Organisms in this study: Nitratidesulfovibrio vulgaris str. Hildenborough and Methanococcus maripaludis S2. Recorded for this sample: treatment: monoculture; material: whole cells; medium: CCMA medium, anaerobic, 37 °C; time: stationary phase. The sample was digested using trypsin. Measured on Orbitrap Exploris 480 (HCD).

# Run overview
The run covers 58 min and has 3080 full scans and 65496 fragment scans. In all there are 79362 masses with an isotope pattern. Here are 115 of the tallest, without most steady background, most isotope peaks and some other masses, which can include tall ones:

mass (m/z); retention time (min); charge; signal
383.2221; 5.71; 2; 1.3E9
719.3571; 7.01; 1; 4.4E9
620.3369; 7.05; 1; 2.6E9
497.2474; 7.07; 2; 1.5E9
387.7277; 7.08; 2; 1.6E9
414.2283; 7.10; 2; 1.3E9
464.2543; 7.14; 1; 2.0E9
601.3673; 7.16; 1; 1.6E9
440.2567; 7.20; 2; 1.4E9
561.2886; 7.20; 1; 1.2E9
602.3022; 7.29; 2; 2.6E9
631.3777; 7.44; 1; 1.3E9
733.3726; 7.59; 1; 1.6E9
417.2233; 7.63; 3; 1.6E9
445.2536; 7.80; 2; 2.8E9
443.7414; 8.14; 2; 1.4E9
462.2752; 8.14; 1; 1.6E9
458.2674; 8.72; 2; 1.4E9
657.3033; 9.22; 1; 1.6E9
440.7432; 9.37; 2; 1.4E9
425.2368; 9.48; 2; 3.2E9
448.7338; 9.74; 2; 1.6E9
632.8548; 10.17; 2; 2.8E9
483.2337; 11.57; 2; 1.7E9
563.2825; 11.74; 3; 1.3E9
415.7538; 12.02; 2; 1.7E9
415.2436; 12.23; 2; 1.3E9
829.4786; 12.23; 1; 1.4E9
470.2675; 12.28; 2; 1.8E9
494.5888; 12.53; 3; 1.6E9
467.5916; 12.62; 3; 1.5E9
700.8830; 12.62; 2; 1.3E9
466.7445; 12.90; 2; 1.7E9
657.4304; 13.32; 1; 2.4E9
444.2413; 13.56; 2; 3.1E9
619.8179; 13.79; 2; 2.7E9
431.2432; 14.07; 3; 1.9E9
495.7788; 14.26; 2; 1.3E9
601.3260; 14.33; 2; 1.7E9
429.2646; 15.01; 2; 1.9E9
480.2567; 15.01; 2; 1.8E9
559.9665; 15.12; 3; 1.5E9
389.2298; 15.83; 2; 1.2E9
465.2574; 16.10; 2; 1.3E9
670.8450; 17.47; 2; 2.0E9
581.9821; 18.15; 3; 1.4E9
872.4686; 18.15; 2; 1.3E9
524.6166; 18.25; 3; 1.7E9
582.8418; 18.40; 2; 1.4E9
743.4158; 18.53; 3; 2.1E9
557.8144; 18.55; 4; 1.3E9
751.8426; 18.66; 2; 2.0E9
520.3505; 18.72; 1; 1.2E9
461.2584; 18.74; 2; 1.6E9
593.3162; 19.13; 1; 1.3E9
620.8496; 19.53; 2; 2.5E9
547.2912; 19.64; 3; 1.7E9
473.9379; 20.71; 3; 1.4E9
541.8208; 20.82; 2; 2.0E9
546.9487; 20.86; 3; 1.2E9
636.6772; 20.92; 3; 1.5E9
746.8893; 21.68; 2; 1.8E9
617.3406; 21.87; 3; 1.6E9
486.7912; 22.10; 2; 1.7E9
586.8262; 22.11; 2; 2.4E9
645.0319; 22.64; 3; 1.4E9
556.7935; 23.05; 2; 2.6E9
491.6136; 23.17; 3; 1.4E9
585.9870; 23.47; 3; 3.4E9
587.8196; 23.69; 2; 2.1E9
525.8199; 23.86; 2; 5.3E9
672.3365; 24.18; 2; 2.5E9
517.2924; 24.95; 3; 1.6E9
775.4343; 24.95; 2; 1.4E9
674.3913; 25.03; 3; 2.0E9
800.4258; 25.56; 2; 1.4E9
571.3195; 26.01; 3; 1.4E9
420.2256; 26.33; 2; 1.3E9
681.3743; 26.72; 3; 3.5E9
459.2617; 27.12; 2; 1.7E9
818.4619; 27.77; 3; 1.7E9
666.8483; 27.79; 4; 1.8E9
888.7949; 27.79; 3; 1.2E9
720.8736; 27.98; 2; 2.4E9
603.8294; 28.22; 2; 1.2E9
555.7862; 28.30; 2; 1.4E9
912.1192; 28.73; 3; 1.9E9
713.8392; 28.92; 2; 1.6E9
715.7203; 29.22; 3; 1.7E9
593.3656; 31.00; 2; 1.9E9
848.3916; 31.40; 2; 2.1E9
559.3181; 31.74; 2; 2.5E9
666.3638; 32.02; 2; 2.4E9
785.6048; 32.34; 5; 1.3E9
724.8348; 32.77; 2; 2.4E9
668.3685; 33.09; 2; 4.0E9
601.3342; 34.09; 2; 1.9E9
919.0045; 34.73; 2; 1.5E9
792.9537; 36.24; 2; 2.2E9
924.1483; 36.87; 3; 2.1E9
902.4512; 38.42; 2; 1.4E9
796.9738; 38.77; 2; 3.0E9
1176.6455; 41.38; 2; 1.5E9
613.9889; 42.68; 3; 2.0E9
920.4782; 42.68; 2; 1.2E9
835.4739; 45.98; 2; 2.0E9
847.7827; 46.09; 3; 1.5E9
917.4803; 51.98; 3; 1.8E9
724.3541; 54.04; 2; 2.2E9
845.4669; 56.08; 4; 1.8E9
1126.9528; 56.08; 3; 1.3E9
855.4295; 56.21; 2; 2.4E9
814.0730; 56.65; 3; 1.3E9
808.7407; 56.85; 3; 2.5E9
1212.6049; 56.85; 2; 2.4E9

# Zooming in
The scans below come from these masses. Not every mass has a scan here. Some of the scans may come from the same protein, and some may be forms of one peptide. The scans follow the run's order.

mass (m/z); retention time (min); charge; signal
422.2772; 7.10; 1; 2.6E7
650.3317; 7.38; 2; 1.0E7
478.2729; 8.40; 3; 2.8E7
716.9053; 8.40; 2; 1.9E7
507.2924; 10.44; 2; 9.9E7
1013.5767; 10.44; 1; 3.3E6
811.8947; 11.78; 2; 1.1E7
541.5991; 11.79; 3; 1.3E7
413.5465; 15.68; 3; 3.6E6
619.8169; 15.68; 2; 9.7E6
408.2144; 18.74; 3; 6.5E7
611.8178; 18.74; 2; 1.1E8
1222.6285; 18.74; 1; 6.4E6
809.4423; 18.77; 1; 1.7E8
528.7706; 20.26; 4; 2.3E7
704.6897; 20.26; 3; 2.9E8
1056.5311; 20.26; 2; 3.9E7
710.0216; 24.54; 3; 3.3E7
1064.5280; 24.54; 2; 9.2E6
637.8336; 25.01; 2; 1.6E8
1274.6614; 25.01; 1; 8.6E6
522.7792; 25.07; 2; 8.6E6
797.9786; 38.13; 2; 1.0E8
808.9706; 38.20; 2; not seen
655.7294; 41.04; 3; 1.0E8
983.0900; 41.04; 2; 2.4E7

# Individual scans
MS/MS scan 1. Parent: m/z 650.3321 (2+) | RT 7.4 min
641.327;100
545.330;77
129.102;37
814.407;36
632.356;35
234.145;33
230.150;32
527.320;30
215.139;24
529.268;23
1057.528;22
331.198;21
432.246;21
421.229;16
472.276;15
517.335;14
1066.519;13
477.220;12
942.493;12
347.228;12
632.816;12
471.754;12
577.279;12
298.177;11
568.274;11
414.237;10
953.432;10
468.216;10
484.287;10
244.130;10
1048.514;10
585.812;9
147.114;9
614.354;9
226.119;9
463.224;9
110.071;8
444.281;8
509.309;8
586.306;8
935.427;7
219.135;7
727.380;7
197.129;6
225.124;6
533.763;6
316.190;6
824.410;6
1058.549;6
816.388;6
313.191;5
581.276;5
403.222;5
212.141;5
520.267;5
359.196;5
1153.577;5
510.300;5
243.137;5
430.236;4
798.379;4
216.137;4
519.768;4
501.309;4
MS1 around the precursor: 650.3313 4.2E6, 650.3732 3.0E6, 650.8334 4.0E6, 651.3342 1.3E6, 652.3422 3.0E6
Identified fragments:
147.114  y1+ +K
234.145  y2+ +S
347.228  y3+ +L
484.287  y4+ +H
727.380  y6+ +NE
814.407  y7+ +S
942.493  y8+ +K
471.754  y8++
1057.528  y9+ +D
529.268  y9++
585.812  y10++ +L
243.137  b2+ +EL
953.432  b8+
477.220  b8++
1066.519  b9+ +L
533.763  b9++
577.279  b10++ +S
129.102  y1-H2O+
216.137  y2-H2O+
520.267  y9-H2O++
1153.577  y10-NH3+
225.124  b2-H2O+
935.427  b8-H2O+
468.216  b8-H2O++
1048.514  b9-H2O+
568.274  b10-H2O++
215.139  a2+
641.327  prec-H2O++
244.130  int. DK
110.071  immonium H
Proposed sequence: ELDKSNEHLSK
Estimated confidence: 0.99
Also possible: nothing close
Protein: Adenylosuccinate synthetase (purA, Q6LXC0)

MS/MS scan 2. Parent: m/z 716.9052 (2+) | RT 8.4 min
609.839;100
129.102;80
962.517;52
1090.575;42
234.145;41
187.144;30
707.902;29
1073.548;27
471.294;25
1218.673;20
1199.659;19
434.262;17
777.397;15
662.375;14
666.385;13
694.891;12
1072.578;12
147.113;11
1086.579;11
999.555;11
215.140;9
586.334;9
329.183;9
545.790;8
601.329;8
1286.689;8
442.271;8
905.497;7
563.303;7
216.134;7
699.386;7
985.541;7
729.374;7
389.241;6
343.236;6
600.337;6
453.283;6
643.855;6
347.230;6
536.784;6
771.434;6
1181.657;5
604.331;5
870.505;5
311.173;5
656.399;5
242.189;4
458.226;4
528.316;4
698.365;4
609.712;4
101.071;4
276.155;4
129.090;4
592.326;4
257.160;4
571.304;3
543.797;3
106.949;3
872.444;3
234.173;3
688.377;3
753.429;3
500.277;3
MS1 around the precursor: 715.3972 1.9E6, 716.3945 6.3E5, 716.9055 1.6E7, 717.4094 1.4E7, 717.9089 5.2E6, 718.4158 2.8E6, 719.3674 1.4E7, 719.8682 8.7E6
Identified fragments:
147.113  y1+ +K
234.145  y2+ +S
347.230  y3+ +I
434.262  y4+ +S
563.303  y5+ +E
662.375  y6+ +V
777.397  y7+ +D
905.497  y8+ +K
962.517  y9+ +G
1090.575  y10+ +Q
545.790  y10++
1218.673  y11+ +K
609.839  y11++
666.385  y12++ +L
215.140  b2+ +TL
343.236  b3+ +K
471.294  b4+ +Q
528.316  b5+ +G
771.434  b7+ +KD
870.505  b8+ +V
999.555  b9+ +E
500.277  b9++
1086.579  b10+ +S
543.797  b10++
1199.659  b11+ +I
600.337  b11++
1286.689  b12+ +S
643.855  b12++
129.102  y1-H2O+
216.134  y2-H2O+
1072.578  y10-H2O+
1073.548  y10-NH3+
536.784  y10-H2O++
601.329  y11-NH3++
453.283  b4-H2O+
753.429  b7-H2O+
1181.657  b11-H2O+
187.144  a2+
707.902  prec-H2O++
242.189  int. LK
257.160  int. KQ
101.071  immonium Q
Proposed sequence: TLKQGKDVESISK
Estimated confidence: 0.99
Also possible: nothing close
Protein: Adenylosuccinate synthetase (purA, Q6LXC0)

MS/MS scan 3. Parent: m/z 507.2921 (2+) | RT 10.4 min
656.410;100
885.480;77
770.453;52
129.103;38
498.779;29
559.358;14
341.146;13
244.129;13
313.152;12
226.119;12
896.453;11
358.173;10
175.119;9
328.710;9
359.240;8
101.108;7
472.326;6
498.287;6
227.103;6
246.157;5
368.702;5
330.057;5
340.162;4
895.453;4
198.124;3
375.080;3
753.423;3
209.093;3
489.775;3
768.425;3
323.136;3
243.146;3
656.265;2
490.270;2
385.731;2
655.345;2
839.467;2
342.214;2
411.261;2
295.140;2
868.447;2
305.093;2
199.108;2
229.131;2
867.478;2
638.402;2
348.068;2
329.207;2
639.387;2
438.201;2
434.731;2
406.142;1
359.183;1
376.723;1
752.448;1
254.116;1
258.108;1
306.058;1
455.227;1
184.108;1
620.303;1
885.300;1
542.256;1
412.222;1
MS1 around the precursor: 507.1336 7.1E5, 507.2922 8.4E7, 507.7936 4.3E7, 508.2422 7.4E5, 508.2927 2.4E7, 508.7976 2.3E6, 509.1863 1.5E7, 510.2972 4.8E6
Identified fragments:
175.119  y1+ +R
246.157  y2+ +A
359.240  y3+ +I
472.326  y4+ +I
559.358  y5+ +S
656.410  y6+ +P
328.710  y6++
770.453  y7+ +N
385.731  y7++
885.480  y8+ +D
244.129  b2+ +KD
358.173  b3+ +N
455.227  b4+ +P
542.256  b5+ +S
655.345  b6+ +I
768.425  b7+ +I
839.467  b8+ +A
229.131  y2-NH3+
342.214  y3-NH3+
638.402  y6-H2O+
639.387  y6-NH3+
752.448  y7-H2O+
753.423  y7-NH3+
376.723  y7-H2O++
867.478  y8-H2O+
868.447  y8-NH3+
434.731  y8-NH3++
226.119  b2-H2O+
227.103  b2-NH3+
340.162  b3-H2O+
341.146  b3-NH3+
438.201  b4-NH3+
101.108  a1+
498.287  prec-H2O++
498.779  prec-NH3++
411.261  int. PSII
412.222  int. NPSI
Proposed sequence: KDNPSIIAR
Estimated confidence: 0.99
Also possible: nothing close
Protein: Adenylosuccinate synthetase (purA, Q6LXC0)

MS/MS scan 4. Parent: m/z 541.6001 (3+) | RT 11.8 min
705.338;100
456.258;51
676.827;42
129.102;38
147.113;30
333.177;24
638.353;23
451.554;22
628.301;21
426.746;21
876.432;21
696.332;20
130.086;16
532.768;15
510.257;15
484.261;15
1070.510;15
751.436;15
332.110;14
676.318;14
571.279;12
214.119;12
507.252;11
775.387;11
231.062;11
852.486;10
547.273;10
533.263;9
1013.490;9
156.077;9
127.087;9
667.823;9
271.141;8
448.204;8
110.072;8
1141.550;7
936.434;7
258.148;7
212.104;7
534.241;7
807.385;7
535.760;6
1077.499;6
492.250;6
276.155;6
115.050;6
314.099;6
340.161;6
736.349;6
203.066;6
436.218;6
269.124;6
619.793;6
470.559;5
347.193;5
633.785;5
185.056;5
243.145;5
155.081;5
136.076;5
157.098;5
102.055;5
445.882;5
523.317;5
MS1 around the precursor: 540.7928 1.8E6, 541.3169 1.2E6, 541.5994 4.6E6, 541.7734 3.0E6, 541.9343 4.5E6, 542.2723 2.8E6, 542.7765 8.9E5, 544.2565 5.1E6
Identified fragments:
147.113  y1+ +K
276.155  y2+ +E
333.177  y3+ +G
448.204  y4+ +D
547.273  y5+ +V
676.318  y6+ +E
775.387  y7+ +V
876.432  y8+ +T
1013.490  y9+ +H
507.252  y9++
1070.510  y10+ +G
535.760  y10++
1141.550  y11+ +A
571.279  y11++
628.301  y12++ +N
676.827  y13++ +P
705.338  y14++ +G
470.559  y14+++
115.050  b2+ +GG
214.119  b3+ +V
271.141  b4+ +G
129.102  y1-H2O+
130.086  y1-NH3+
258.148  y2-H2O+
619.793  y12-NH3++
667.823  y13-H2O++
696.332  y14-H2O++
243.145  a4+
127.087  int. GP-CO
155.081  int. GP
157.098  int. GV
212.104  int. PN
269.124  int. GPN
340.161  int. GPNA
102.055  immonium E
110.072  immonium H
Proposed sequence: GGVGPNAGHTVEVDGEK
Estimated confidence: 0.99
Also possible: nothing close
Protein: Adenylosuccinate synthetase (purA, Q6LXC0)
Looks chimeric with: DDTLKYAEK/2 at m/z 541.77, with b2+ 231.062, b3+ 332.110, y3+ 347.193, y4+ 510.257, y5+ 638.353, b6+ 736.349, y6+ 751.436, b7+ 807.385, y7+ 852.486, b8+ 936.434

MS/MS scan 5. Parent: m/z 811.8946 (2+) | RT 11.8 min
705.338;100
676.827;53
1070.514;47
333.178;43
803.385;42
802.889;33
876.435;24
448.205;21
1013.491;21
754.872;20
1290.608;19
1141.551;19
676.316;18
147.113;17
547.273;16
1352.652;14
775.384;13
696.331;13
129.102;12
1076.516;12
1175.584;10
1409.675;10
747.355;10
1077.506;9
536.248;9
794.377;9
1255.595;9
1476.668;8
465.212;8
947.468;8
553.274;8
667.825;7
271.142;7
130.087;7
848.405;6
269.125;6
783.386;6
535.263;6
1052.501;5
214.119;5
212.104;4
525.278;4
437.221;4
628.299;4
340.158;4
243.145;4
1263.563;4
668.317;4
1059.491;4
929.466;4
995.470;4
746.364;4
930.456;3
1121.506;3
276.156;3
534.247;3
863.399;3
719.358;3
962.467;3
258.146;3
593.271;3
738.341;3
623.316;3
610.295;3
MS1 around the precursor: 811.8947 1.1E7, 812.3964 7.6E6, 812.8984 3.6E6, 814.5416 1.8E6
The same neutral mass as scan 4, at another charge and at about the same time. Shared peaks include scan 4's y7+, y8+, y9+, y10+, y11+, y12++, y13++ and y14++.
Identified fragments:
147.113  y1+ +K
276.156  y2+ +E
333.178  y3+ +G
448.205  y4+ +D
547.273  y5+ +V
676.316  y6+ +E
775.384  y7+ +V
876.435  y8+ +T
1013.491  y9+ +H
1070.514  y10+ +G
1141.551  y11+ +A
1255.595  y12+ +N
628.299  y12++
1352.652  y13+ +P
676.827  y13++
1409.675  y14+ +G
705.338  y14++
754.872  y15++ +V
783.386  y16++ +G
214.119  b3+ +GGV
271.142  b4+ +G
553.274  b7+ +PNA
610.295  b8+ +G
747.355  b9+ +H
848.405  b10+ +T
947.468  b11+ +V
1076.516  b12+ +E
1175.584  b13+ +V
1290.608  b14+ +D
1476.668  b16+ +GE
129.102  y1-H2O+
130.087  y1-NH3+
258.146  y2-H2O+
1052.501  y10-H2O+
667.825  y13-H2O++
668.317  y13-NH3++
696.331  y14-H2O++
746.364  y15-NH3++
465.212  b6-NH3+
535.263  b7-H2O+
536.248  b7-NH3+
593.271  b8-NH3+
929.466  b11-H2O+
1059.491  b12-NH3+
243.145  a4+
525.278  a7+
719.358  a9+
802.889  prec-H2O++
803.385  prec-NH3++
212.104  int. PN
269.125  int. GPN
Proposed sequence: GGVGPNAGHTVEVDGEK
Estimated confidence: 0.99
Also possible: nothing close
Protein: Adenylosuccinate synthetase (purA, Q6LXC0)

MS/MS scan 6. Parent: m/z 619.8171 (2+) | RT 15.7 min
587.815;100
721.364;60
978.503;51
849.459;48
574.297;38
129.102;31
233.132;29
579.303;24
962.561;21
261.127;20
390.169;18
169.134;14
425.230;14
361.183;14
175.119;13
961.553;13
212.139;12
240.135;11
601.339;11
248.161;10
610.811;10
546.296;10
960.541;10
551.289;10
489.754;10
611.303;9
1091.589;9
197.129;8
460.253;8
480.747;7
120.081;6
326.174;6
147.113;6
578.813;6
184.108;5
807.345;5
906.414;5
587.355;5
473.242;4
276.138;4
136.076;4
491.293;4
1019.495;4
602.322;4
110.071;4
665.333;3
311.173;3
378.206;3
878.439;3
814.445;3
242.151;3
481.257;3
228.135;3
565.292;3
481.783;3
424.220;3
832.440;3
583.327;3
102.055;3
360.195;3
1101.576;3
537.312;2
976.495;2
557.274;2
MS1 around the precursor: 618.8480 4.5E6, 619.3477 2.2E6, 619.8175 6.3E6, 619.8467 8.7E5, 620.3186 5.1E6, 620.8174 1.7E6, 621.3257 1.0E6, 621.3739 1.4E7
Identified fragments:
175.119  y1+ +R
361.183  y3+ +GE
460.253  y4+ +V
574.297  y5+ +N
721.364  y6+ +F
849.459  y7+ +K
425.230  y7++
978.503  y8+ +E
489.754  y8++
1091.589  y9+ +L
546.296  y9++
261.127  b2+ +M(ox)L
390.169  b3+ +E
665.333  b5+ +KF
878.439  b7+ +NV
557.274  y5-NH3+
832.440  y7-NH3+
480.747  y8-H2O++
197.129  b2-CH4SO+
326.174  b3-CH4SO+
601.339  b5-CH4SO+
814.445  b7-CH4SO+
233.132  a2+
587.815  prec-CH4SO++
610.811  prec-H2O++
611.303  prec-NH3++
102.055  immonium E
120.081  immonium F
Proposed sequence: M(ox)LEKFNVGER
Estimated confidence: 0.99
Also possible: nothing close
Protein: Adenylosuccinate synthetase (purA, Q6LXC0)

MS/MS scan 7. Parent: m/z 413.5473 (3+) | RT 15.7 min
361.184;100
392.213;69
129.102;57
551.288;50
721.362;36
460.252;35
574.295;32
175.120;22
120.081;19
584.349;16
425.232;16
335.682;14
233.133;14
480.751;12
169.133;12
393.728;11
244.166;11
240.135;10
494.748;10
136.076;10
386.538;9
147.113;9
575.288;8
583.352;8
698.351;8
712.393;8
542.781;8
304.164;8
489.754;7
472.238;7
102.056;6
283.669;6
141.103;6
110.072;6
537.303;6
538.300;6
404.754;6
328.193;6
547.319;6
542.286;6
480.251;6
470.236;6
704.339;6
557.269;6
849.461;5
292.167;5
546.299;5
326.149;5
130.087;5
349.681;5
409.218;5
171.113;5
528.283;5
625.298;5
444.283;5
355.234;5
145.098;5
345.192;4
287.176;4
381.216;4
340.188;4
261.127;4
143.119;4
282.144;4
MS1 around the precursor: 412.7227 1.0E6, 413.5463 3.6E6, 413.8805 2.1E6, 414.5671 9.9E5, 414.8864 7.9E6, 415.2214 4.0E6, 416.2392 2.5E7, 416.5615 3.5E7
The same neutral mass as scan 6, at another charge and at about the same time. Shared peaks include scan 6's y3+, y4+, y5+, y6+, y7+, y7++, y8++ and y9++.
Identified fragments:
175.120  y1+ +R
304.164  y2+ +E
361.184  y3+ +G
460.252  y4+ +V
574.295  y5+ +N
721.362  y6+ +F
849.461  y7+ +K
425.232  y7++
489.754  y8++ +E
546.299  y9++ +L
261.127  b2+ +M(ox)L
557.269  y5-NH3+
704.339  y6-NH3+
480.751  y8-H2O++
233.133  a2+
392.213  prec-CH4SO+++
102.056  immonium E
120.081  immonium F
Proposed sequence: M(ox)LEKFNVGER
Estimated confidence: 0.99
Also possible: nothing close
Protein: Adenylosuccinate synthetase (purA, Q6LXC0)

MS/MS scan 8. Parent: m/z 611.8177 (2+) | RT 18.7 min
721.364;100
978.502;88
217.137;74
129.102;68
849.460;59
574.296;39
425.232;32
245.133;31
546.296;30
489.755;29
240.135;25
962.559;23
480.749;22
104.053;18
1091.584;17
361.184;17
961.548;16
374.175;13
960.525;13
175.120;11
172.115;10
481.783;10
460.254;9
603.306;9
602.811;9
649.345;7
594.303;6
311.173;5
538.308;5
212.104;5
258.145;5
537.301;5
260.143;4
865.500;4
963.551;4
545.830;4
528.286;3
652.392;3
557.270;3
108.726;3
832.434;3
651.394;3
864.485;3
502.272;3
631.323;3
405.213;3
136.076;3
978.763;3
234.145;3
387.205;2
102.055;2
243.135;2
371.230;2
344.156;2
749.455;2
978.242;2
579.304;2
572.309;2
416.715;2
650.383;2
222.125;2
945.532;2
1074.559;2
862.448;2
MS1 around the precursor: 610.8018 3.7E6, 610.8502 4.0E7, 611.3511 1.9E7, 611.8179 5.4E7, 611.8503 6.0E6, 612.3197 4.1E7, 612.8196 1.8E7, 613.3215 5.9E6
Against scan 6, this peptide measures about 16.00 Da lighter. Shared peaks include that scan's y5+, y6+, y7+, y7++, y8+, y8++, y9+ and y9++. Shifted by that mass: that scan's b2+ to 245.133, b3+ to 374.175, b5+ to 649.345, b7+ to 862.448.
Identified fragments:
175.120  y1+ +R
361.184  y3+ +GE
460.254  y4+ +V
574.296  y5+ +N
721.364  y6+ +F
849.460  y7+ +K
425.232  y7++
978.502  y8+ +E
489.755  y8++
1091.584  y9+ +L
546.296  y9++
245.133  b2+ +ML
374.175  b3+ +E
502.272  b4+ +K
649.345  b5+ +F
862.448  b7+ +NV
344.156  y3-NH3+
557.270  y5-NH3+
832.434  y7-NH3+
416.715  y7-NH3++
480.749  y8-H2O++
1074.559  y9-NH3+
631.323  b5-H2O+
217.137  a2+
602.811  prec-H2O++
603.306  prec-NH3++
240.135  int. EK-H2O
243.135  int. LE
258.145  int. EK
371.230  int. LEK
387.205  int. EKF-H2O
405.213  int. EKF
102.055  immonium E
104.053  immonium M
Proposed sequence: MLEKFNVGER
Estimated confidence: 0.99
Also possible: nothing close
Protein: Adenylosuccinate synthetase (purA, Q6LXC0)

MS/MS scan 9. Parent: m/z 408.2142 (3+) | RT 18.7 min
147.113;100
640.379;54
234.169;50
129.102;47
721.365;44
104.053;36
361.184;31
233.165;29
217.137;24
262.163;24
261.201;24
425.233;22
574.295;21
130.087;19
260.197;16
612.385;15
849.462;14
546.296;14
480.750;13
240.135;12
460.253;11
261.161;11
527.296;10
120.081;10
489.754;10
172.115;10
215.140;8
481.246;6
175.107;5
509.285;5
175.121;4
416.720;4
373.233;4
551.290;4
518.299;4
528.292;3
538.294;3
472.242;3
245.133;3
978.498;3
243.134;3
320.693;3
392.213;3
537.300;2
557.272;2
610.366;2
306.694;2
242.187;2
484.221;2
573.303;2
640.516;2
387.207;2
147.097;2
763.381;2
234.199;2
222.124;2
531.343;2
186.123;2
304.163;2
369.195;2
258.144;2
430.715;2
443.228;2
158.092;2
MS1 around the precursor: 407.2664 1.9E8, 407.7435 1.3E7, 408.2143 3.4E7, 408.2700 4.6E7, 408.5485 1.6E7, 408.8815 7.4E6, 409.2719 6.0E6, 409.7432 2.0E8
Same neutral mass as scan 8, at another charge and at about the same time. Recurring here: scan 8's y4+, y5+, y6+, y7+, y7++, y8+, y8++ and y9++.
Identified fragments:
175.121  y1+ +R
304.163  y2+ +E
361.184  y3+ +G
460.253  y4+ +V
574.295  y5+ +N
721.365  y6+ +F
849.462  y7+ +K
425.233  y7++
978.498  y8+ +E
489.754  y8++
546.296  y9++ +L
245.133  b2+ +ML
763.381  b6+
158.092  y1-NH3+
443.228  y4-NH3+
557.272  y5-NH3+
416.720  y7-NH3++
480.750  y8-H2O++
481.246  y8-NH3++
217.137  a2+
518.299  int. LEKF
104.053  immonium M
120.081  immonium F
Proposed sequence: MLEKFNVGER
Estimated confidence: 0.99
Also possible: nothing close
Protein: Adenylosuccinate synthetase (purA, Q6LXC0)

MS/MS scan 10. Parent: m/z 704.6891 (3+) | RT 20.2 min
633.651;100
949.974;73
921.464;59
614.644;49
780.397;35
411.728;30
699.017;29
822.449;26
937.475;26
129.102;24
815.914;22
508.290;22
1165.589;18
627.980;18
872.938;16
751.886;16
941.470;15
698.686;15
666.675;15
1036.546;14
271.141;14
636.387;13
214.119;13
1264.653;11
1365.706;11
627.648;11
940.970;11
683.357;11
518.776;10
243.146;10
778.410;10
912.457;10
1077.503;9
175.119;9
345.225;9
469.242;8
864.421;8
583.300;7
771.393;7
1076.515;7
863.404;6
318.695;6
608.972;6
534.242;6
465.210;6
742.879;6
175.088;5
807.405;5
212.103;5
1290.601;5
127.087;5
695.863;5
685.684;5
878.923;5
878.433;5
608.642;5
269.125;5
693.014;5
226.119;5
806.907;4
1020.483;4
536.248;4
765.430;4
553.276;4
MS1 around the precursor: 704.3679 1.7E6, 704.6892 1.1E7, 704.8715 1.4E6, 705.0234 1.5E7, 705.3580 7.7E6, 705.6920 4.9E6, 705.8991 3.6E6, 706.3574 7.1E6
Compared with scan 4, the neutral mass is about 489.27 Da heavier. Recurring here: scan 4's b3+ and b4+. Shifted by that mass: that scan's y1+ to 636.387 (y5+ here), y2+ to 765.430 (y6+ here), y3+ to 822.449 (y7+ here), y4+ to 937.475 (y8+ here), y5+ to 1036.546 (y9+ here).
Identified fragments:
175.119  y1+ +R
345.225  y3+ +GI
508.290  y4+ +Y
636.387  y5+ +K
318.695  y5++
765.430  y6+ +E
822.449  y7+ +G
411.728  y7++
937.475  y8+ +D
469.242  y8++
1036.546  y9+ +V
518.776  y9++
1165.589  y10+ +E
583.300  y10++
1264.653  y11+ +V
1365.706  y12+ +T
683.357  y12++
751.886  y13++ +H
780.397  y14++ +G
815.914  y15++ +A
872.938  y16++ +N
921.464  y17++ +P
949.974  y18++ +G
633.651  y18+++
666.675  y19+++ +V
685.684  y20+++ +G
214.119  b3+ +GGV
271.141  b4+ +G
553.276  b7+ +PNA
1076.515  b12+
1290.601  b14+ +VD
742.879  y13-H2O++
771.393  y14-H2O++
806.907  y15-H2O++
807.405  y15-NH3++
864.421  y16-NH3++
912.457  y17-H2O++
940.970  y18-H2O++
465.210  b6-NH3+
536.248  b7-NH3+
243.146  a4+
698.686  prec-H2O+++
699.017  prec-NH3+++
212.103  int. PN
269.125  int. GPN
941.470  y18-H2O++ isotope
Proposed sequence: GGVGPNAGHTVEVDGEKYGIR
Estimated confidence: 0.99
Also possible: nothing close
Protein: Adenylosuccinate synthetase (purA, Q6LXC0)

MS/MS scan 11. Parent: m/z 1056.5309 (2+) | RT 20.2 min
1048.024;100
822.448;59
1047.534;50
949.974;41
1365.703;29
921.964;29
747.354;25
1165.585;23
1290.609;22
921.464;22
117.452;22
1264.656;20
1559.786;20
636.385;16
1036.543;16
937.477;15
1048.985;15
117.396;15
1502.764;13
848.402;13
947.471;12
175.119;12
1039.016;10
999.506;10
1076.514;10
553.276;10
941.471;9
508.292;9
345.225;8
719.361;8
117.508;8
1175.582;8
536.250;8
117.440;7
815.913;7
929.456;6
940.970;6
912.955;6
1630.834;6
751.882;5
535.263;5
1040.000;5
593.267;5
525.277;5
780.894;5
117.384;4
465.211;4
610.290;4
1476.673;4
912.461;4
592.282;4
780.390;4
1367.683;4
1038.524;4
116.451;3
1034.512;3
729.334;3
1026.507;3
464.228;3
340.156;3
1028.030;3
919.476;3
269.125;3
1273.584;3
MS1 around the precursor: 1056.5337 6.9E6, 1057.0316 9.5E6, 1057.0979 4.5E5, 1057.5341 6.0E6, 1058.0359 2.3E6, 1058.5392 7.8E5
The same neutral mass as scan 10, at another charge and at about the same time. Shared peaks include scan 10's y10+, y11+, y12+, y13++, y14++, y15++, y17++ and y18++.
Identified fragments:
175.119  y1+ +R
345.225  y3+ +GI
508.292  y4+ +Y
636.385  y5+ +K
822.448  y7+ +GE
937.477  y8+ +D
1036.543  y9+ +V
1165.585  y10+ +E
1264.656  y11+ +V
1365.703  y12+ +T
1502.764  y13+ +H
751.882  y13++
1559.786  y14+ +G
780.390  y14++
1630.834  y15+ +A
815.913  y15++
921.464  y17++ +PN
949.974  y18++ +G
999.506  y19++ +V
553.276  b7+
610.290  b8+ +G
747.354  b9+ +H
848.402  b10+ +T
947.471  b11+ +V
1076.514  b12+ +E
1175.582  b13+ +V
1290.609  b14+ +D
1476.673  b16+ +GE
912.461  y17-H2O++
912.955  y17-NH3++
940.970  y18-H2O++
464.228  b6-H2O+
465.211  b6-NH3+
535.263  b7-H2O+
536.250  b7-NH3+
592.282  b8-H2O+
593.267  b8-NH3+
929.456  b11-H2O+
1273.584  b14-NH3+
525.277  a7+
719.361  a9+
919.476  a11+
1048.024  prec-NH3++
269.125  int. GPN
780.894  y14++ isotope
921.964  y17++ isotope
941.471  y18-H2O++ isotope
Proposed sequence: GGVGPNAGHTVEVDGEKYGIR
Estimated confidence: 0.99
Also possible: nothing close
Protein: Adenylosuccinate synthetase (purA, Q6LXC0)

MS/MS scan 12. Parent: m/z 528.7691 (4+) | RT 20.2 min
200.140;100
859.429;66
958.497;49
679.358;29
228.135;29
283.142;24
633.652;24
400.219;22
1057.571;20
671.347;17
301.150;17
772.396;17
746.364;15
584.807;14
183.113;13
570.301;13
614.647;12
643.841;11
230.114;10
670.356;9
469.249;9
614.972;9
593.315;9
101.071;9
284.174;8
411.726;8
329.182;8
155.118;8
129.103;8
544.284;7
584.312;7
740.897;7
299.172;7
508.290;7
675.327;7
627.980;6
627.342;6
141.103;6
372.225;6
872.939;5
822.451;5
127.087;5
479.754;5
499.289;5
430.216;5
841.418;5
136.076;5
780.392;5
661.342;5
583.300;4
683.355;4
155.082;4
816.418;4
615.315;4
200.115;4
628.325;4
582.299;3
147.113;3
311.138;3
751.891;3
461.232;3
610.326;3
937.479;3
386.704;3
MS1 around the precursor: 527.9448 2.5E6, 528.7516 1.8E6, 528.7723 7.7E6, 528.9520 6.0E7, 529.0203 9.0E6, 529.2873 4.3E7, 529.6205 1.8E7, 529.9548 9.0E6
Same neutral mass as scan 11, in a different charge state and at about the same time. Recurring here: that scan's y4+, y7+, y8+, y13++ and y14++.
Identified fragments:
508.290  y4+
822.451  y7+ +GEK
411.726  y7++
937.479  y8+ +D
469.249  y8++
583.300  y10++ +EV
683.355  y12++ +TV
751.891  y13++ +H
780.392  y14++ +G
544.284  y15+++ +A
872.939  y16++ +N
582.299  y16+++
614.647  y17+++ +P
633.652  y18+++ +G
136.076  immonium Y
Proposed sequence: GGVGPNAGHTVEVDGEKYGIR
Estimated confidence: 0.90
Also possible: nothing close
Protein: Adenylosuccinate synthetase (purA, Q6LXC0)
Looks chimeric with: NIATQVVSTTTGQHK/3 at m/z 528.95, with y1+ 147.113, b2+ 228.135, y2+ 284.174, b3+ 299.172, b4+ 400.219, y5+ 570.301, y6+ 671.347, y7+ 772.396, y8+ 859.429, y9+ 958.497, y10+ 1057.571

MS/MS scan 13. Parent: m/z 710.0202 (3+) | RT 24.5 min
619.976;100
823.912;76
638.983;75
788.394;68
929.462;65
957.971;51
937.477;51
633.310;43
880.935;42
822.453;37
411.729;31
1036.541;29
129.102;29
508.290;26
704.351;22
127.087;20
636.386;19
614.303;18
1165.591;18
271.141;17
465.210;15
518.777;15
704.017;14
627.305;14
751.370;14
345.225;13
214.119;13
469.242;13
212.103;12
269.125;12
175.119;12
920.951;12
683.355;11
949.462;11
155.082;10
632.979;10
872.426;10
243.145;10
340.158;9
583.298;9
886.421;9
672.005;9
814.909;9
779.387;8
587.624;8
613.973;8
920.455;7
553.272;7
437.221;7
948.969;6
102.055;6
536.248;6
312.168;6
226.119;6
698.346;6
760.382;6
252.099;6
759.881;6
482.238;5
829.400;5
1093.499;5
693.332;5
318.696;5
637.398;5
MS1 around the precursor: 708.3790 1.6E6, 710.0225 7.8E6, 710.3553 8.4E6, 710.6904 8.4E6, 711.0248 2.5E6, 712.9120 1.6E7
Relative to scan 12, this peptide measures about 15.99 Da heavier. Recurring here: scan 12's y4+, y7+, y7++, y8+, y8++, y10++ and y12++. Moved by the same mass, divided by the ion's charge: scan 12's y13++ to 759.881, y14++ to 788.394, y16++ to 880.935, y18+++ to 638.983.
Identified fragments:
175.119  y1+ +R
345.225  y3+ +GI
508.290  y4+ +Y
636.386  y5+ +K
318.696  y5++
822.453  y7+ +GE
411.729  y7++
937.477  y8+ +D
469.242  y8++
1036.541  y9+ +V
518.777  y9++
1165.591  y10+ +E
583.298  y10++
683.355  y12++ +TV
759.881  y13++ +H(ox)
788.394  y14++ +G
823.912  y15++ +A
880.935  y16++ +N
929.462  y17++ +P
957.971  y18++ +G
638.983  y18+++
672.005  y19+++ +V
214.119  b3+ +GGV
271.141  b4+ +G
482.238  b6+ +PN
553.272  b7+ +A
920.455  y8-NH3+
751.370  y13-NH3++
779.387  y14-H2O++
814.909  y15-H2O++
872.426  y16-NH3++
920.951  y17-NH3++
948.969  y18-H2O++
949.462  y18-NH3++
465.210  b6-NH3+
536.248  b7-NH3+
243.145  a4+
704.017  prec-H2O+++
704.351  prec-NH3+++
127.087  int. GP-CO
155.082  int. GP
212.103  int. PN
269.125  int. GPN
102.055  immonium E
760.382  y13++ isotope
Proposed sequence: GGVGPNAGH(ox)TVEVDGEKYGIR
Estimated confidence: 0.90
Also possible: nothing close
Protein: Adenylosuccinate synthetase (purA, Q6LXC0)

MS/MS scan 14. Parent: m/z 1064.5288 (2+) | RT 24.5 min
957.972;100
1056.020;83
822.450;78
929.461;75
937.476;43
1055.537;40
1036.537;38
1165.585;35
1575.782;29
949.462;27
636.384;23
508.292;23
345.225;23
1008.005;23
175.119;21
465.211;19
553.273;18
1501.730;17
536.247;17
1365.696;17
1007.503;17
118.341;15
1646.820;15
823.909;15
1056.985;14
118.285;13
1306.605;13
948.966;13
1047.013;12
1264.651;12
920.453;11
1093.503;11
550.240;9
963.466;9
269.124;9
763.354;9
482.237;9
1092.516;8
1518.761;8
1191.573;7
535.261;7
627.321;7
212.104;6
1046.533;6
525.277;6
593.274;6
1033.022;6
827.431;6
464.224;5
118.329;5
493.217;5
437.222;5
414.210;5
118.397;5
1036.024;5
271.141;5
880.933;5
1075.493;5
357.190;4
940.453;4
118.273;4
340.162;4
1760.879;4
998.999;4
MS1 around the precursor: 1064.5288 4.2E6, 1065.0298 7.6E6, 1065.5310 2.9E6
The same neutral mass as scan 13, at another charge and at about the same time. Shared peaks include that scan's y7+, y8+, y9+, y10+, y15++, y16++, y17++ and y18++.
Identified fragments:
175.119  y1+ +R
345.225  y3+ +GI
508.292  y4+ +Y
636.384  y5+ +K
822.450  y7+ +GE
937.476  y8+ +D
1036.537  y9+ +V
1165.585  y10+ +E
1264.651  y11+ +V
1365.696  y12+ +T
1518.761  y13+ +H(ox)
1575.782  y14+ +G
1646.820  y15+ +A
823.909  y15++
1760.879  y16+ +N
880.933  y16++
929.461  y17++ +P
957.972  y18++ +G
1007.503  y19++ +V
1036.024  y20++ +G
271.141  b4+
482.237  b6+ +PN
553.273  b7+ +A
763.354  b9+ +GH(ox)
963.466  b11+ +TV
1092.516  b12+ +E
1191.573  b13+ +V
1306.605  b14+ +D
920.453  y8-NH3+
1501.730  y13-NH3+
948.966  y18-H2O++
949.462  y18-NH3++
998.999  y19-NH3++
464.224  b6-H2O+
465.211  b6-NH3+
535.261  b7-H2O+
536.247  b7-NH3+
593.274  b8-NH3+
1075.493  b12-NH3+
525.277  a7+
1056.020  prec-NH3++
212.104  int. PN
269.124  int. GPN
340.162  int. GPNA
493.217  int. PNAGH(ox)
1008.005  y19++ isotope
Proposed sequence: GGVGPNAGH(ox)TVEVDGEKYGIR
Estimated confidence: 0.90
Also possible: nothing close
Protein: Adenylosuccinate synthetase (purA, Q6LXC0)

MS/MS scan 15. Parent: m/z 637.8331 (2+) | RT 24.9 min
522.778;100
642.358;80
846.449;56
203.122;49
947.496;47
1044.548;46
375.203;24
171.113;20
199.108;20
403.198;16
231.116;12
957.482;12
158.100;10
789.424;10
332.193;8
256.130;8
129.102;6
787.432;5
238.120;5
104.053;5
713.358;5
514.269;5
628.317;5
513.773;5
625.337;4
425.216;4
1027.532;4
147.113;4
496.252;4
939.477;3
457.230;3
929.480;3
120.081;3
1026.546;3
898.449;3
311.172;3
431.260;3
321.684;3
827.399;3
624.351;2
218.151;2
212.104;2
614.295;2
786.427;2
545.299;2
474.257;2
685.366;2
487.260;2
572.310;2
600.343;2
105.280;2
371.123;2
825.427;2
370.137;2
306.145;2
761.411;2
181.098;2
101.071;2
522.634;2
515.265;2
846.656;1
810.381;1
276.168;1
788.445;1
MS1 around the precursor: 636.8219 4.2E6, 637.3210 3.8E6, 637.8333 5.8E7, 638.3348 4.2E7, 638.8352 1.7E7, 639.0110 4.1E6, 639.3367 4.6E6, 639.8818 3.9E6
Identified fragments:
147.113  y1+ +K
218.151  y2+ +A
332.193  y3+ +N
431.260  y4+ +V
545.299  y5+ +N
642.358  y6+ +P
321.684  y6++
789.424  y7+ +F
846.449  y8+ +G
947.496  y9+ +T
1044.548  y10+ +P
522.778  y10++
572.310  y11++ +V
231.116  b2+ +MV
129.102  y1-H2O+
625.337  y6-NH3+
929.480  y9-H2O+
1026.546  y10-H2O+
513.773  y10-H2O++
514.269  y10-NH3++
203.122  a2+
171.113  int. PT-CO
181.098  int. PT-H2O
199.108  int. PT
212.104  int. PN
238.120  int. PTG-H2O
256.130  int. PTG
306.145  int. TGF
311.172  int. PNV
403.198  int. PTGF
425.216  int. PNVN
496.252  int. PNVNA
614.295  int. PTGFPN
104.053  immonium M
120.081  immonium F
Proposed sequence: MVPTGFPNVNAK
Estimated confidence: 0.99
Also possible: nothing close
Protein: Adenylosuccinate synthetase (purA, Q6LXC0)

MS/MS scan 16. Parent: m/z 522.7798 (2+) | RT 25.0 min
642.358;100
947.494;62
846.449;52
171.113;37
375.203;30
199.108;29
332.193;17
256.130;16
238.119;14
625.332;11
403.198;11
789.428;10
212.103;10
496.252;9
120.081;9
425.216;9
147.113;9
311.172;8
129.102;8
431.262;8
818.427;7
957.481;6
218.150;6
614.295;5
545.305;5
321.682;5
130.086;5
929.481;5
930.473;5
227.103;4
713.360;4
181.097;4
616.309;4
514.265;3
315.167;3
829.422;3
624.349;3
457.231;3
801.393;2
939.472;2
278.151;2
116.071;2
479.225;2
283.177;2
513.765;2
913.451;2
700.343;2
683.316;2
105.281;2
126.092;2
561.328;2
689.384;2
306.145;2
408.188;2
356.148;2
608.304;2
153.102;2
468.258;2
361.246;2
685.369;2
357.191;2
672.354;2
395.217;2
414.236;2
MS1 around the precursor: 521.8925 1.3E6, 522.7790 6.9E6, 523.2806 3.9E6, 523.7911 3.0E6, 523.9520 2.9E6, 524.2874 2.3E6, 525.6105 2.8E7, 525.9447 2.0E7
Compared with scan 15, the neutral mass is about 230.11 Da lighter. The peaks in common include that scan's y3+, y4+, y5+, y6+, y6++, y7+, y8+ and y9+.
Identified fragments:
147.113  y1+ +K
218.150  y2+ +A
332.193  y3+ +N
431.262  y4+ +V
545.305  y5+ +N
642.358  y6+ +P
321.682  y6++
789.428  y7+ +F
395.217  y7++
846.449  y8+ +G
947.494  y9+ +T
199.108  b2+ +PT
256.130  b3+ +G
403.198  b4+ +F
614.295  b6+ +PN
713.360  b7+ +V
129.102  y1-H2O+
130.086  y1-NH3+
315.167  y3-NH3+
414.236  y4-NH3+
625.332  y6-NH3+
829.422  y8-NH3+
929.481  y9-H2O+
930.473  y9-NH3+
181.097  b2-H2O+
238.119  b3-H2O+
171.113  a2+
375.203  a4+
685.369  a7+
514.265  prec-NH3++
212.103  int. PN
306.145  int. TGF
311.172  int. PNV
425.216  int. PNVN
496.252  int. PNVNA
120.081  immonium F
Proposed sequence: PTGFPNVNAK
Estimated confidence: 0.99
Also possible: nothing close
Protein: Adenylosuccinate synthetase (purA, Q6LXC0)

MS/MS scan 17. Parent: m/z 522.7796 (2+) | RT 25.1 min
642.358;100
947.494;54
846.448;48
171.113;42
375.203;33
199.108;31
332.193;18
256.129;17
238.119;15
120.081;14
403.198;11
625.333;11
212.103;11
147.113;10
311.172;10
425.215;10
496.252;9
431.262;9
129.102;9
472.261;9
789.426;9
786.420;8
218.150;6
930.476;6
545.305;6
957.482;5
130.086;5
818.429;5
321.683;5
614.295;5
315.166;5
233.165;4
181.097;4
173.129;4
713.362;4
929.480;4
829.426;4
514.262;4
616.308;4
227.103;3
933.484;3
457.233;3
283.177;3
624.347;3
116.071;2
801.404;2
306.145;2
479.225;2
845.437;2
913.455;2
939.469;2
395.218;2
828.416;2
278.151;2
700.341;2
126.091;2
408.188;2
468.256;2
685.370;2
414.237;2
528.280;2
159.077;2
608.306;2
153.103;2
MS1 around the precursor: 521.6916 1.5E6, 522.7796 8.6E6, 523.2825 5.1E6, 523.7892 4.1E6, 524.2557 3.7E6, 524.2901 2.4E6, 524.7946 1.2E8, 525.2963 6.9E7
Same precursor as scan 16 and at about the same time. Shared peaks include scan 16's y4+, y5+, y6+, y6++, y7+, y7++, y8+ and y9+.
Identified fragments:
147.113  y1+ +K
218.150  y2+ +A
332.193  y3+ +N
431.262  y4+ +V
545.305  y5+ +N
642.358  y6+ +P
321.683  y6++
789.426  y7+ +F
395.218  y7++
846.448  y8+ +G
947.494  y9+ +T
199.108  b2+ +PT
256.129  b3+ +G
403.198  b4+ +F
614.295  b6+ +PN
713.362  b7+ +V
129.102  y1-H2O+
130.086  y1-NH3+
315.166  y3-NH3+
414.237  y4-NH3+
528.280  y5-NH3+
625.333  y6-NH3+
829.426  y8-NH3+
929.480  y9-H2O+
930.476  y9-NH3+
181.097  b2-H2O+
238.119  b3-H2O+
171.113  a2+
375.203  a4+
685.370  a7+
514.262  prec-NH3++
159.077  int. TG
212.103  int. PN
306.145  int. TGF
311.172  int. PNV
425.215  int. PNVN
496.252  int. PNVNA
120.081  immonium F
Proposed sequence: PTGFPNVNAK
Estimated confidence: 0.99
Also possible: nothing close
Protein: Adenylosuccinate synthetase (purA, Q6LXC0)

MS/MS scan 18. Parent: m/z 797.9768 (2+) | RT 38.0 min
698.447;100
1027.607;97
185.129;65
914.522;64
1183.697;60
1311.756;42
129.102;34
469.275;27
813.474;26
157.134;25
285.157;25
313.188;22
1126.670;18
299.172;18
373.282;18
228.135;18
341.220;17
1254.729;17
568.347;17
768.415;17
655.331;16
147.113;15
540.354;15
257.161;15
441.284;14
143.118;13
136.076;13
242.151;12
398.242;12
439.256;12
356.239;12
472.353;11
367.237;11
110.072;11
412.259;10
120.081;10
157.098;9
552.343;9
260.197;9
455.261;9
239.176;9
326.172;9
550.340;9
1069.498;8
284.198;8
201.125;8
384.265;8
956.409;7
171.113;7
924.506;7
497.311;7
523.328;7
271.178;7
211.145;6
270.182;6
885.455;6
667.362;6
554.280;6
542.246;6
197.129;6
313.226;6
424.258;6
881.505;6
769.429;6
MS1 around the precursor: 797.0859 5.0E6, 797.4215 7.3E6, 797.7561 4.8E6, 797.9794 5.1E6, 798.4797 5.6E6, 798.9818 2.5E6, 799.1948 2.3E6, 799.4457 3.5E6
Identified fragments:
147.113  y1+ +K
260.197  y2+ +I
373.282  y3+ +L
472.353  y4+ +V
698.447  y6+ +PE
813.474  y7+ +D
914.522  y8+ +T
1027.607  y9+ +L
1126.670  y10+ +V
1183.697  y11+ +G
1254.729  y12+ +A
1311.756  y13+ +G
185.129  b2+ +LA
284.198  b3+ +V
341.220  b4+ +G
412.259  b5+ +A
469.275  b6+ +G
568.347  b7+ +V
129.102  y1-H2O+
550.340  b7-H2O+
157.134  a2+
313.226  a4+
384.265  a5+
441.284  a6+
540.354  a7+
143.118  int. AV-CO
157.098  int. VG
171.113  int. AV
228.135  int. AVG
270.182  int. GVL
285.157  int. VGAG
299.172  int. AVGA
326.172  int. PEV
439.256  int. PEVL
552.343  int. PEVLI
Proposed sequence: LAVGAGVLTDPEVLIK
Estimated confidence: 0.50
Also possible: LAVGAGVLTDPEVLLK (prob. 0.50)
Protein: Adenylosuccinate synthetase (purA, Q6LXC0)

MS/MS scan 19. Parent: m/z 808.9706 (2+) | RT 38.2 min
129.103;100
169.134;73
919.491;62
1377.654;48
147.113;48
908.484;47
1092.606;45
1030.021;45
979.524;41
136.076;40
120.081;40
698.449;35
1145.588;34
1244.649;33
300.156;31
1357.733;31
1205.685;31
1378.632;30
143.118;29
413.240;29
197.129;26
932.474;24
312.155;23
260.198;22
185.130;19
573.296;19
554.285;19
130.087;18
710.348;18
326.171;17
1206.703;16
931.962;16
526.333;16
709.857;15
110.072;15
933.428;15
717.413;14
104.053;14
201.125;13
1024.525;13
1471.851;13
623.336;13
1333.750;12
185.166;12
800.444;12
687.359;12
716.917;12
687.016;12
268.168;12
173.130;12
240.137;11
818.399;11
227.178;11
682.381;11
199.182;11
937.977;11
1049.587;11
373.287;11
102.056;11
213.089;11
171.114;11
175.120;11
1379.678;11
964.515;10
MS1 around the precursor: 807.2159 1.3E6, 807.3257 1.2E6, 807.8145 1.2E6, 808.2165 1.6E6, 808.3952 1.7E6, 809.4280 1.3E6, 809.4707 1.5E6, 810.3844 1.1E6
Identified fragments:
147.113  y1+ +K
260.198  y2+ +I
373.287  y3+ +L
698.449  y6+ +PEV
1049.587  y9+ +LTD(na)
1205.685  y11+ +GV
1333.750  y13+ +GA
716.917  y14++ +V
185.130  b2+ +LA
919.491  b10+
1145.588  b12+ +PE
1244.649  b13+ +V
1357.733  b14+ +L
129.103  y1-H2O+
130.087  y1-NH3+
800.444  prec-NH3++
326.171  int. PEV
102.056  immonium E
717.413  y14++ isotope
Proposed sequence: LAVGAGVLTDPEVLIK + a sodium ion in place of a proton (+21.982 Da) (site open)
Estimated confidence: 0.45
Also possible: LAVGAGVLTDPEVLLK, carrying a sodium ion in place of a proton (+21.982 Da) at an undetermined site (prob. 0.45)
Protein: Adenylosuccinate synthetase (purA, Q6LXC0)

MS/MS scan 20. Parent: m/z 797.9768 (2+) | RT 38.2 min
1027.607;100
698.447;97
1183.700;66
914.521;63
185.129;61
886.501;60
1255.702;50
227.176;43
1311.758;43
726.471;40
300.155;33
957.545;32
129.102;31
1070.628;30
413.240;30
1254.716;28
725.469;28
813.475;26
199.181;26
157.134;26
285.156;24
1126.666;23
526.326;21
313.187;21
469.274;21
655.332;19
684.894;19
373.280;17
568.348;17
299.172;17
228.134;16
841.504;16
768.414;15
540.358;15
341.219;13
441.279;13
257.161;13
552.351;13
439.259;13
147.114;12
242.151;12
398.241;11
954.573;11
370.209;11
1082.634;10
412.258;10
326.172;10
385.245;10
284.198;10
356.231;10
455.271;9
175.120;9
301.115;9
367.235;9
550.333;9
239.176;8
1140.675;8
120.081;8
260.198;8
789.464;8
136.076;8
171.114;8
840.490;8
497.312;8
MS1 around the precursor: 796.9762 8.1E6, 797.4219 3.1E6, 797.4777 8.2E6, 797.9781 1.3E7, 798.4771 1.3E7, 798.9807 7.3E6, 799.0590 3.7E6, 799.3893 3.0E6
Identified fragments:
147.114  y1+ +K
260.198  y2+ +I
373.280  y3+ +L
698.447  y6+ +PEV
813.475  y7+ +D
914.521  y8+ +T
1027.607  y9+ +L
1126.666  y10+ +V
1183.700  y11+ +G
1311.758  y13+ +GA
185.129  b2+ +LA
284.198  b3+ +V
341.219  b4+ +G
412.258  b5+ +A
469.274  b6+ +G
568.348  b7+ +V
129.102  y1-H2O+
550.333  b7-H2O+
157.134  a2+
789.464  prec-NH3++
171.114  int. AV
199.181  int. LI-CO
227.176  int. LI
228.134  int. AVG
285.156  int. VGAG
299.172  int. AVGA
326.172  int. PEV
439.259  int. PEVL
Proposed sequence: LAVGAGVLTDPEVLIK
Estimated confidence: 0.50
Also possible: LAVGAGVLTDPEVLLK (prob. 0.50)
Protein: Adenylosuccinate synthetase (purA, Q6LXC0)

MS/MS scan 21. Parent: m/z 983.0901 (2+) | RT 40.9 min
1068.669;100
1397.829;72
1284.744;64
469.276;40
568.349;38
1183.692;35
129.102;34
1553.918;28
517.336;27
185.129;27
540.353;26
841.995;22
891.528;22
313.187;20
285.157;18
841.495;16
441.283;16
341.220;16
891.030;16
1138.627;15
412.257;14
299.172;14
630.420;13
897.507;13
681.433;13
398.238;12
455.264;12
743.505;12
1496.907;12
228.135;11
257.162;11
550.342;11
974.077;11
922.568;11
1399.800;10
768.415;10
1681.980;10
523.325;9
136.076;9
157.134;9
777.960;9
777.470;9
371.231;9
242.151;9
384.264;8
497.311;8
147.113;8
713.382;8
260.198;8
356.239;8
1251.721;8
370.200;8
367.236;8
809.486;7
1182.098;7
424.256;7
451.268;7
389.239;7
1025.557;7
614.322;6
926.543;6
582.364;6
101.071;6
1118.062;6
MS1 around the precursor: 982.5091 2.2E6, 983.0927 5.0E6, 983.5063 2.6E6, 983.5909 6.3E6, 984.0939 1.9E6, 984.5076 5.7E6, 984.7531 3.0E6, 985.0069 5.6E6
Identified fragments:
147.113  y1+ +K
260.198  y2+ +I
389.239  y3+ +E
517.336  y4+ +K
630.420  y5+ +I
743.505  y6+ +L
1068.669  y9+ +PEV
1183.692  y10+ +D
1284.744  y11+ +T
1397.829  y12+ +L
1496.907  y13+ +V
1553.918  y14+ +G
777.470  y14++
1681.980  y16+ +GA
841.495  y16++
891.030  y17++ +V
926.543  y18++ +A
185.129  b2+ +LA
341.220  b4+ +VG
412.257  b5+ +A
469.276  b6+ +G
568.349  b7+ +V
681.433  b8+ +L
897.507  b10+ +TD
129.102  y1-H2O+
371.231  y3-H2O+
451.268  b6-H2O+
550.342  b7-H2O+
157.134  a2+
384.264  a5+
441.283  a6+
540.353  a7+
974.077  prec-H2O++
228.135  int. AVG
285.157  int. VGAG
299.172  int. AVGA
841.995  y16++ isotope
891.528  y17++ isotope
Proposed sequence: LAVGAGVLTDPEVLIKEIK
Estimated confidence: 0.99
Also possible: nothing close
Protein: Adenylosuccinate synthetase (purA, Q6LXC0)

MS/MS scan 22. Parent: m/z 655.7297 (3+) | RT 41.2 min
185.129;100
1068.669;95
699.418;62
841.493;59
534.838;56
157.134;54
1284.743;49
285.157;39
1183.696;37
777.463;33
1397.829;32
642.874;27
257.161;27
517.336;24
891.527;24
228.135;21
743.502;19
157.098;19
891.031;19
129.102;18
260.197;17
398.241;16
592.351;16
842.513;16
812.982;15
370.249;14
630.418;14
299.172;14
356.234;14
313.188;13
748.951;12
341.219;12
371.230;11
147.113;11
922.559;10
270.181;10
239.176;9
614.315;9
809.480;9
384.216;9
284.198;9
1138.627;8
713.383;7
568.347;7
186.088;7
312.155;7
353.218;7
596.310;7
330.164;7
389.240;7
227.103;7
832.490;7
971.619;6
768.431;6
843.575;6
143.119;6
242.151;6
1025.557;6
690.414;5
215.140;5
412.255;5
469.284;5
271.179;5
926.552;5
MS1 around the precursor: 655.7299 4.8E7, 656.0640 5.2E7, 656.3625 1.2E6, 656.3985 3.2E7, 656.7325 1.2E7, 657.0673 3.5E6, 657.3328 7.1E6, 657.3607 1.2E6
Same neutral mass as scan 21, in a different charge state and at about the same time. Recurring here: that scan's y9+, y10+, y11+, y12+, y14++, y16++, y17++ and y18++.
Identified fragments:
147.113  y1+ +K
260.197  y2+ +I
389.240  y3+ +E
517.336  y4+ +K
630.418  y5+ +I
743.502  y6+ +L
971.619  y8+ +EV
1068.669  y9+ +P
534.838  y9++
1183.696  y10+ +D
592.351  y10++
1284.743  y11+ +T
642.874  y11++
1397.829  y12+ +L
699.418  y12++
748.951  y13++ +V
777.463  y14++ +G
812.982  y15++ +A
841.493  y16++ +G
891.031  y17++ +V
926.552  y18++ +A
185.129  b2+ +LA
284.198  b3+ +V
341.219  b4+ +G
412.255  b5+ +A
568.347  b7+ +GV
129.102  y1-H2O+
371.230  y3-H2O+
690.414  y12-H2O++
832.490  y16-H2O++
157.134  a2+
157.098  int. VG
186.088  int. GAG
215.140  int. LT
227.103  int. PE
228.135  int. AVG
270.181  int. GVL
285.157  int. VGAG
299.172  int. AVGA
312.155  int. LTD-H2O
330.164  int. LTD
891.527  y17++ isotope
Proposed sequence: LAVGAGVLTDPEVLIKEIK
Estimated confidence: 0.99
Also possible: nothing close
Protein: Adenylosuccinate synthetase (purA, Q6LXC0)

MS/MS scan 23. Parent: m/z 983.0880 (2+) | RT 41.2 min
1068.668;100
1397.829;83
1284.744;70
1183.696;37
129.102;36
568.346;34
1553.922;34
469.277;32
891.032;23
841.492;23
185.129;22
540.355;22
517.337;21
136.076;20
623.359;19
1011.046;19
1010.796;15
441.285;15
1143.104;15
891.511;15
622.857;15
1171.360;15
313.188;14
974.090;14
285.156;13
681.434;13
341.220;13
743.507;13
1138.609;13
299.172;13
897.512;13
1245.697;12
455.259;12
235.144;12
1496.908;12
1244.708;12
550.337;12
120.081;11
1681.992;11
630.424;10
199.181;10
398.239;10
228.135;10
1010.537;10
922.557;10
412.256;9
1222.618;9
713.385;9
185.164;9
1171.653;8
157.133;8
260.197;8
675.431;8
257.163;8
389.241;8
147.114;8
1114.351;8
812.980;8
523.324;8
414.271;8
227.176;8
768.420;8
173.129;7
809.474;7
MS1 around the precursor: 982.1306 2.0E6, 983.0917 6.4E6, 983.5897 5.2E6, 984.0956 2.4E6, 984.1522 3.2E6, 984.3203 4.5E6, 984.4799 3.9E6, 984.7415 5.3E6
The same precursor as scan 21 and at about the same time. The peaks in common include scan 21's y10+, y11+, y12+, y13+, y14+, y16+, y16++ and y17++.
Identified fragments:
147.114  y1+ +K
260.197  y2+ +I
389.241  y3+ +E
517.337  y4+ +K
630.424  y5+ +I
743.507  y6+ +L
1068.668  y9+ +PEV
1183.696  y10+ +D
1284.744  y11+ +T
1397.829  y12+ +L
1496.908  y13+ +V
1553.922  y14+ +G
812.980  y15++ +A
1681.992  y16+ +G
841.492  y16++
891.032  y17++ +V
185.129  b2+ +LA
341.220  b4+ +VG
412.256  b5+ +A
469.277  b6+ +G
568.346  b7+ +V
681.434  b8+ +L
897.512  b10+ +TD
129.102  y1-H2O+
550.337  b7-H2O+
157.133  a2+
441.285  a6+
540.355  a7+
974.090  prec-H2O++
199.181  int. LI-CO
227.176  int. LI
228.135  int. AVG
285.156  int. VGAG
299.172  int. AVGA
Proposed sequence: LAVGAGVLTDPEVLIKEIK
Estimated confidence: 0.99
Also possible: nothing close
Protein: Adenylosuccinate synthetase (purA, Q6LXC0)

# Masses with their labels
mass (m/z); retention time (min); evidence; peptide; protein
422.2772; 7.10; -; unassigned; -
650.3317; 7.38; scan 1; ELDKSNEHLSK; purA
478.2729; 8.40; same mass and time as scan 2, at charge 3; TLKQGKDVESISK; purA
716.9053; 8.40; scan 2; TLKQGKDVESISK; purA
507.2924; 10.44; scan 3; KDNPSIIAR; purA
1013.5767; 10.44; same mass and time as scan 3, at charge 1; KDNPSIIAR; purA
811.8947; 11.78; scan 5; GGVGPNAGHTVEVDGEK; purA
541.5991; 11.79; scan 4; GGVGPNAGHTVEVDGEK; purA
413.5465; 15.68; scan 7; M(ox)LEKFNVGER; purA
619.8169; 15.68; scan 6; M(ox)LEKFNVGER; purA
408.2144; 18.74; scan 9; MLEKFNVGER; purA
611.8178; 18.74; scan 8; MLEKFNVGER; purA
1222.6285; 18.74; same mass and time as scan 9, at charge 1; MLEKFNVGER; purA
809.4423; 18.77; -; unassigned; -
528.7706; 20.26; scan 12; GGVGPNAGHTVEVDGEKYGIR; purA
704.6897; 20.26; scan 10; GGVGPNAGHTVEVDGEKYGIR; purA
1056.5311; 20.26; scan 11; GGVGPNAGHTVEVDGEKYGIR; purA
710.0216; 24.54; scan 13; GGVGPNAGH(ox)TVEVDGEKYGIR; purA
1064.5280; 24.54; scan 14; GGVGPNAGH(ox)TVEVDGEKYGIR; purA
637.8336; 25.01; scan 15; MVPTGFPNVNAK; purA
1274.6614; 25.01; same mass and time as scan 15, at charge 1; MVPTGFPNVNAK; purA
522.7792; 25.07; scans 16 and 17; PTGFPNVNAK; purA
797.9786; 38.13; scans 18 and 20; LAVGAGVLTDPEVLIK (I or L uncertain); purA
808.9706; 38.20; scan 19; LAVGAGVLTDPEVLIK and a sodium ion in place of a proton (+21.982 Da), position not fixed by the fragments (I or L uncertain); purA
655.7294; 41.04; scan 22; LAVGAGVLTDPEVLIKEIK; purA
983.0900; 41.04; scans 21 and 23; LAVGAGVLTDPEVLIKEIK; purA

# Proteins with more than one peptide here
- Scans 1, 2, 3, 4, 5, 6, 7, 8, 9, 10, 11, 12, 13, 14, 15, 16, 17, 18, 19, 20, 21, 22 and 23: 10 peptides of Adenylosuccinate synthetase (purA, Q6LXC0). These scans cover residues 26-96, 112-122 and 142-154 of its 338 residues.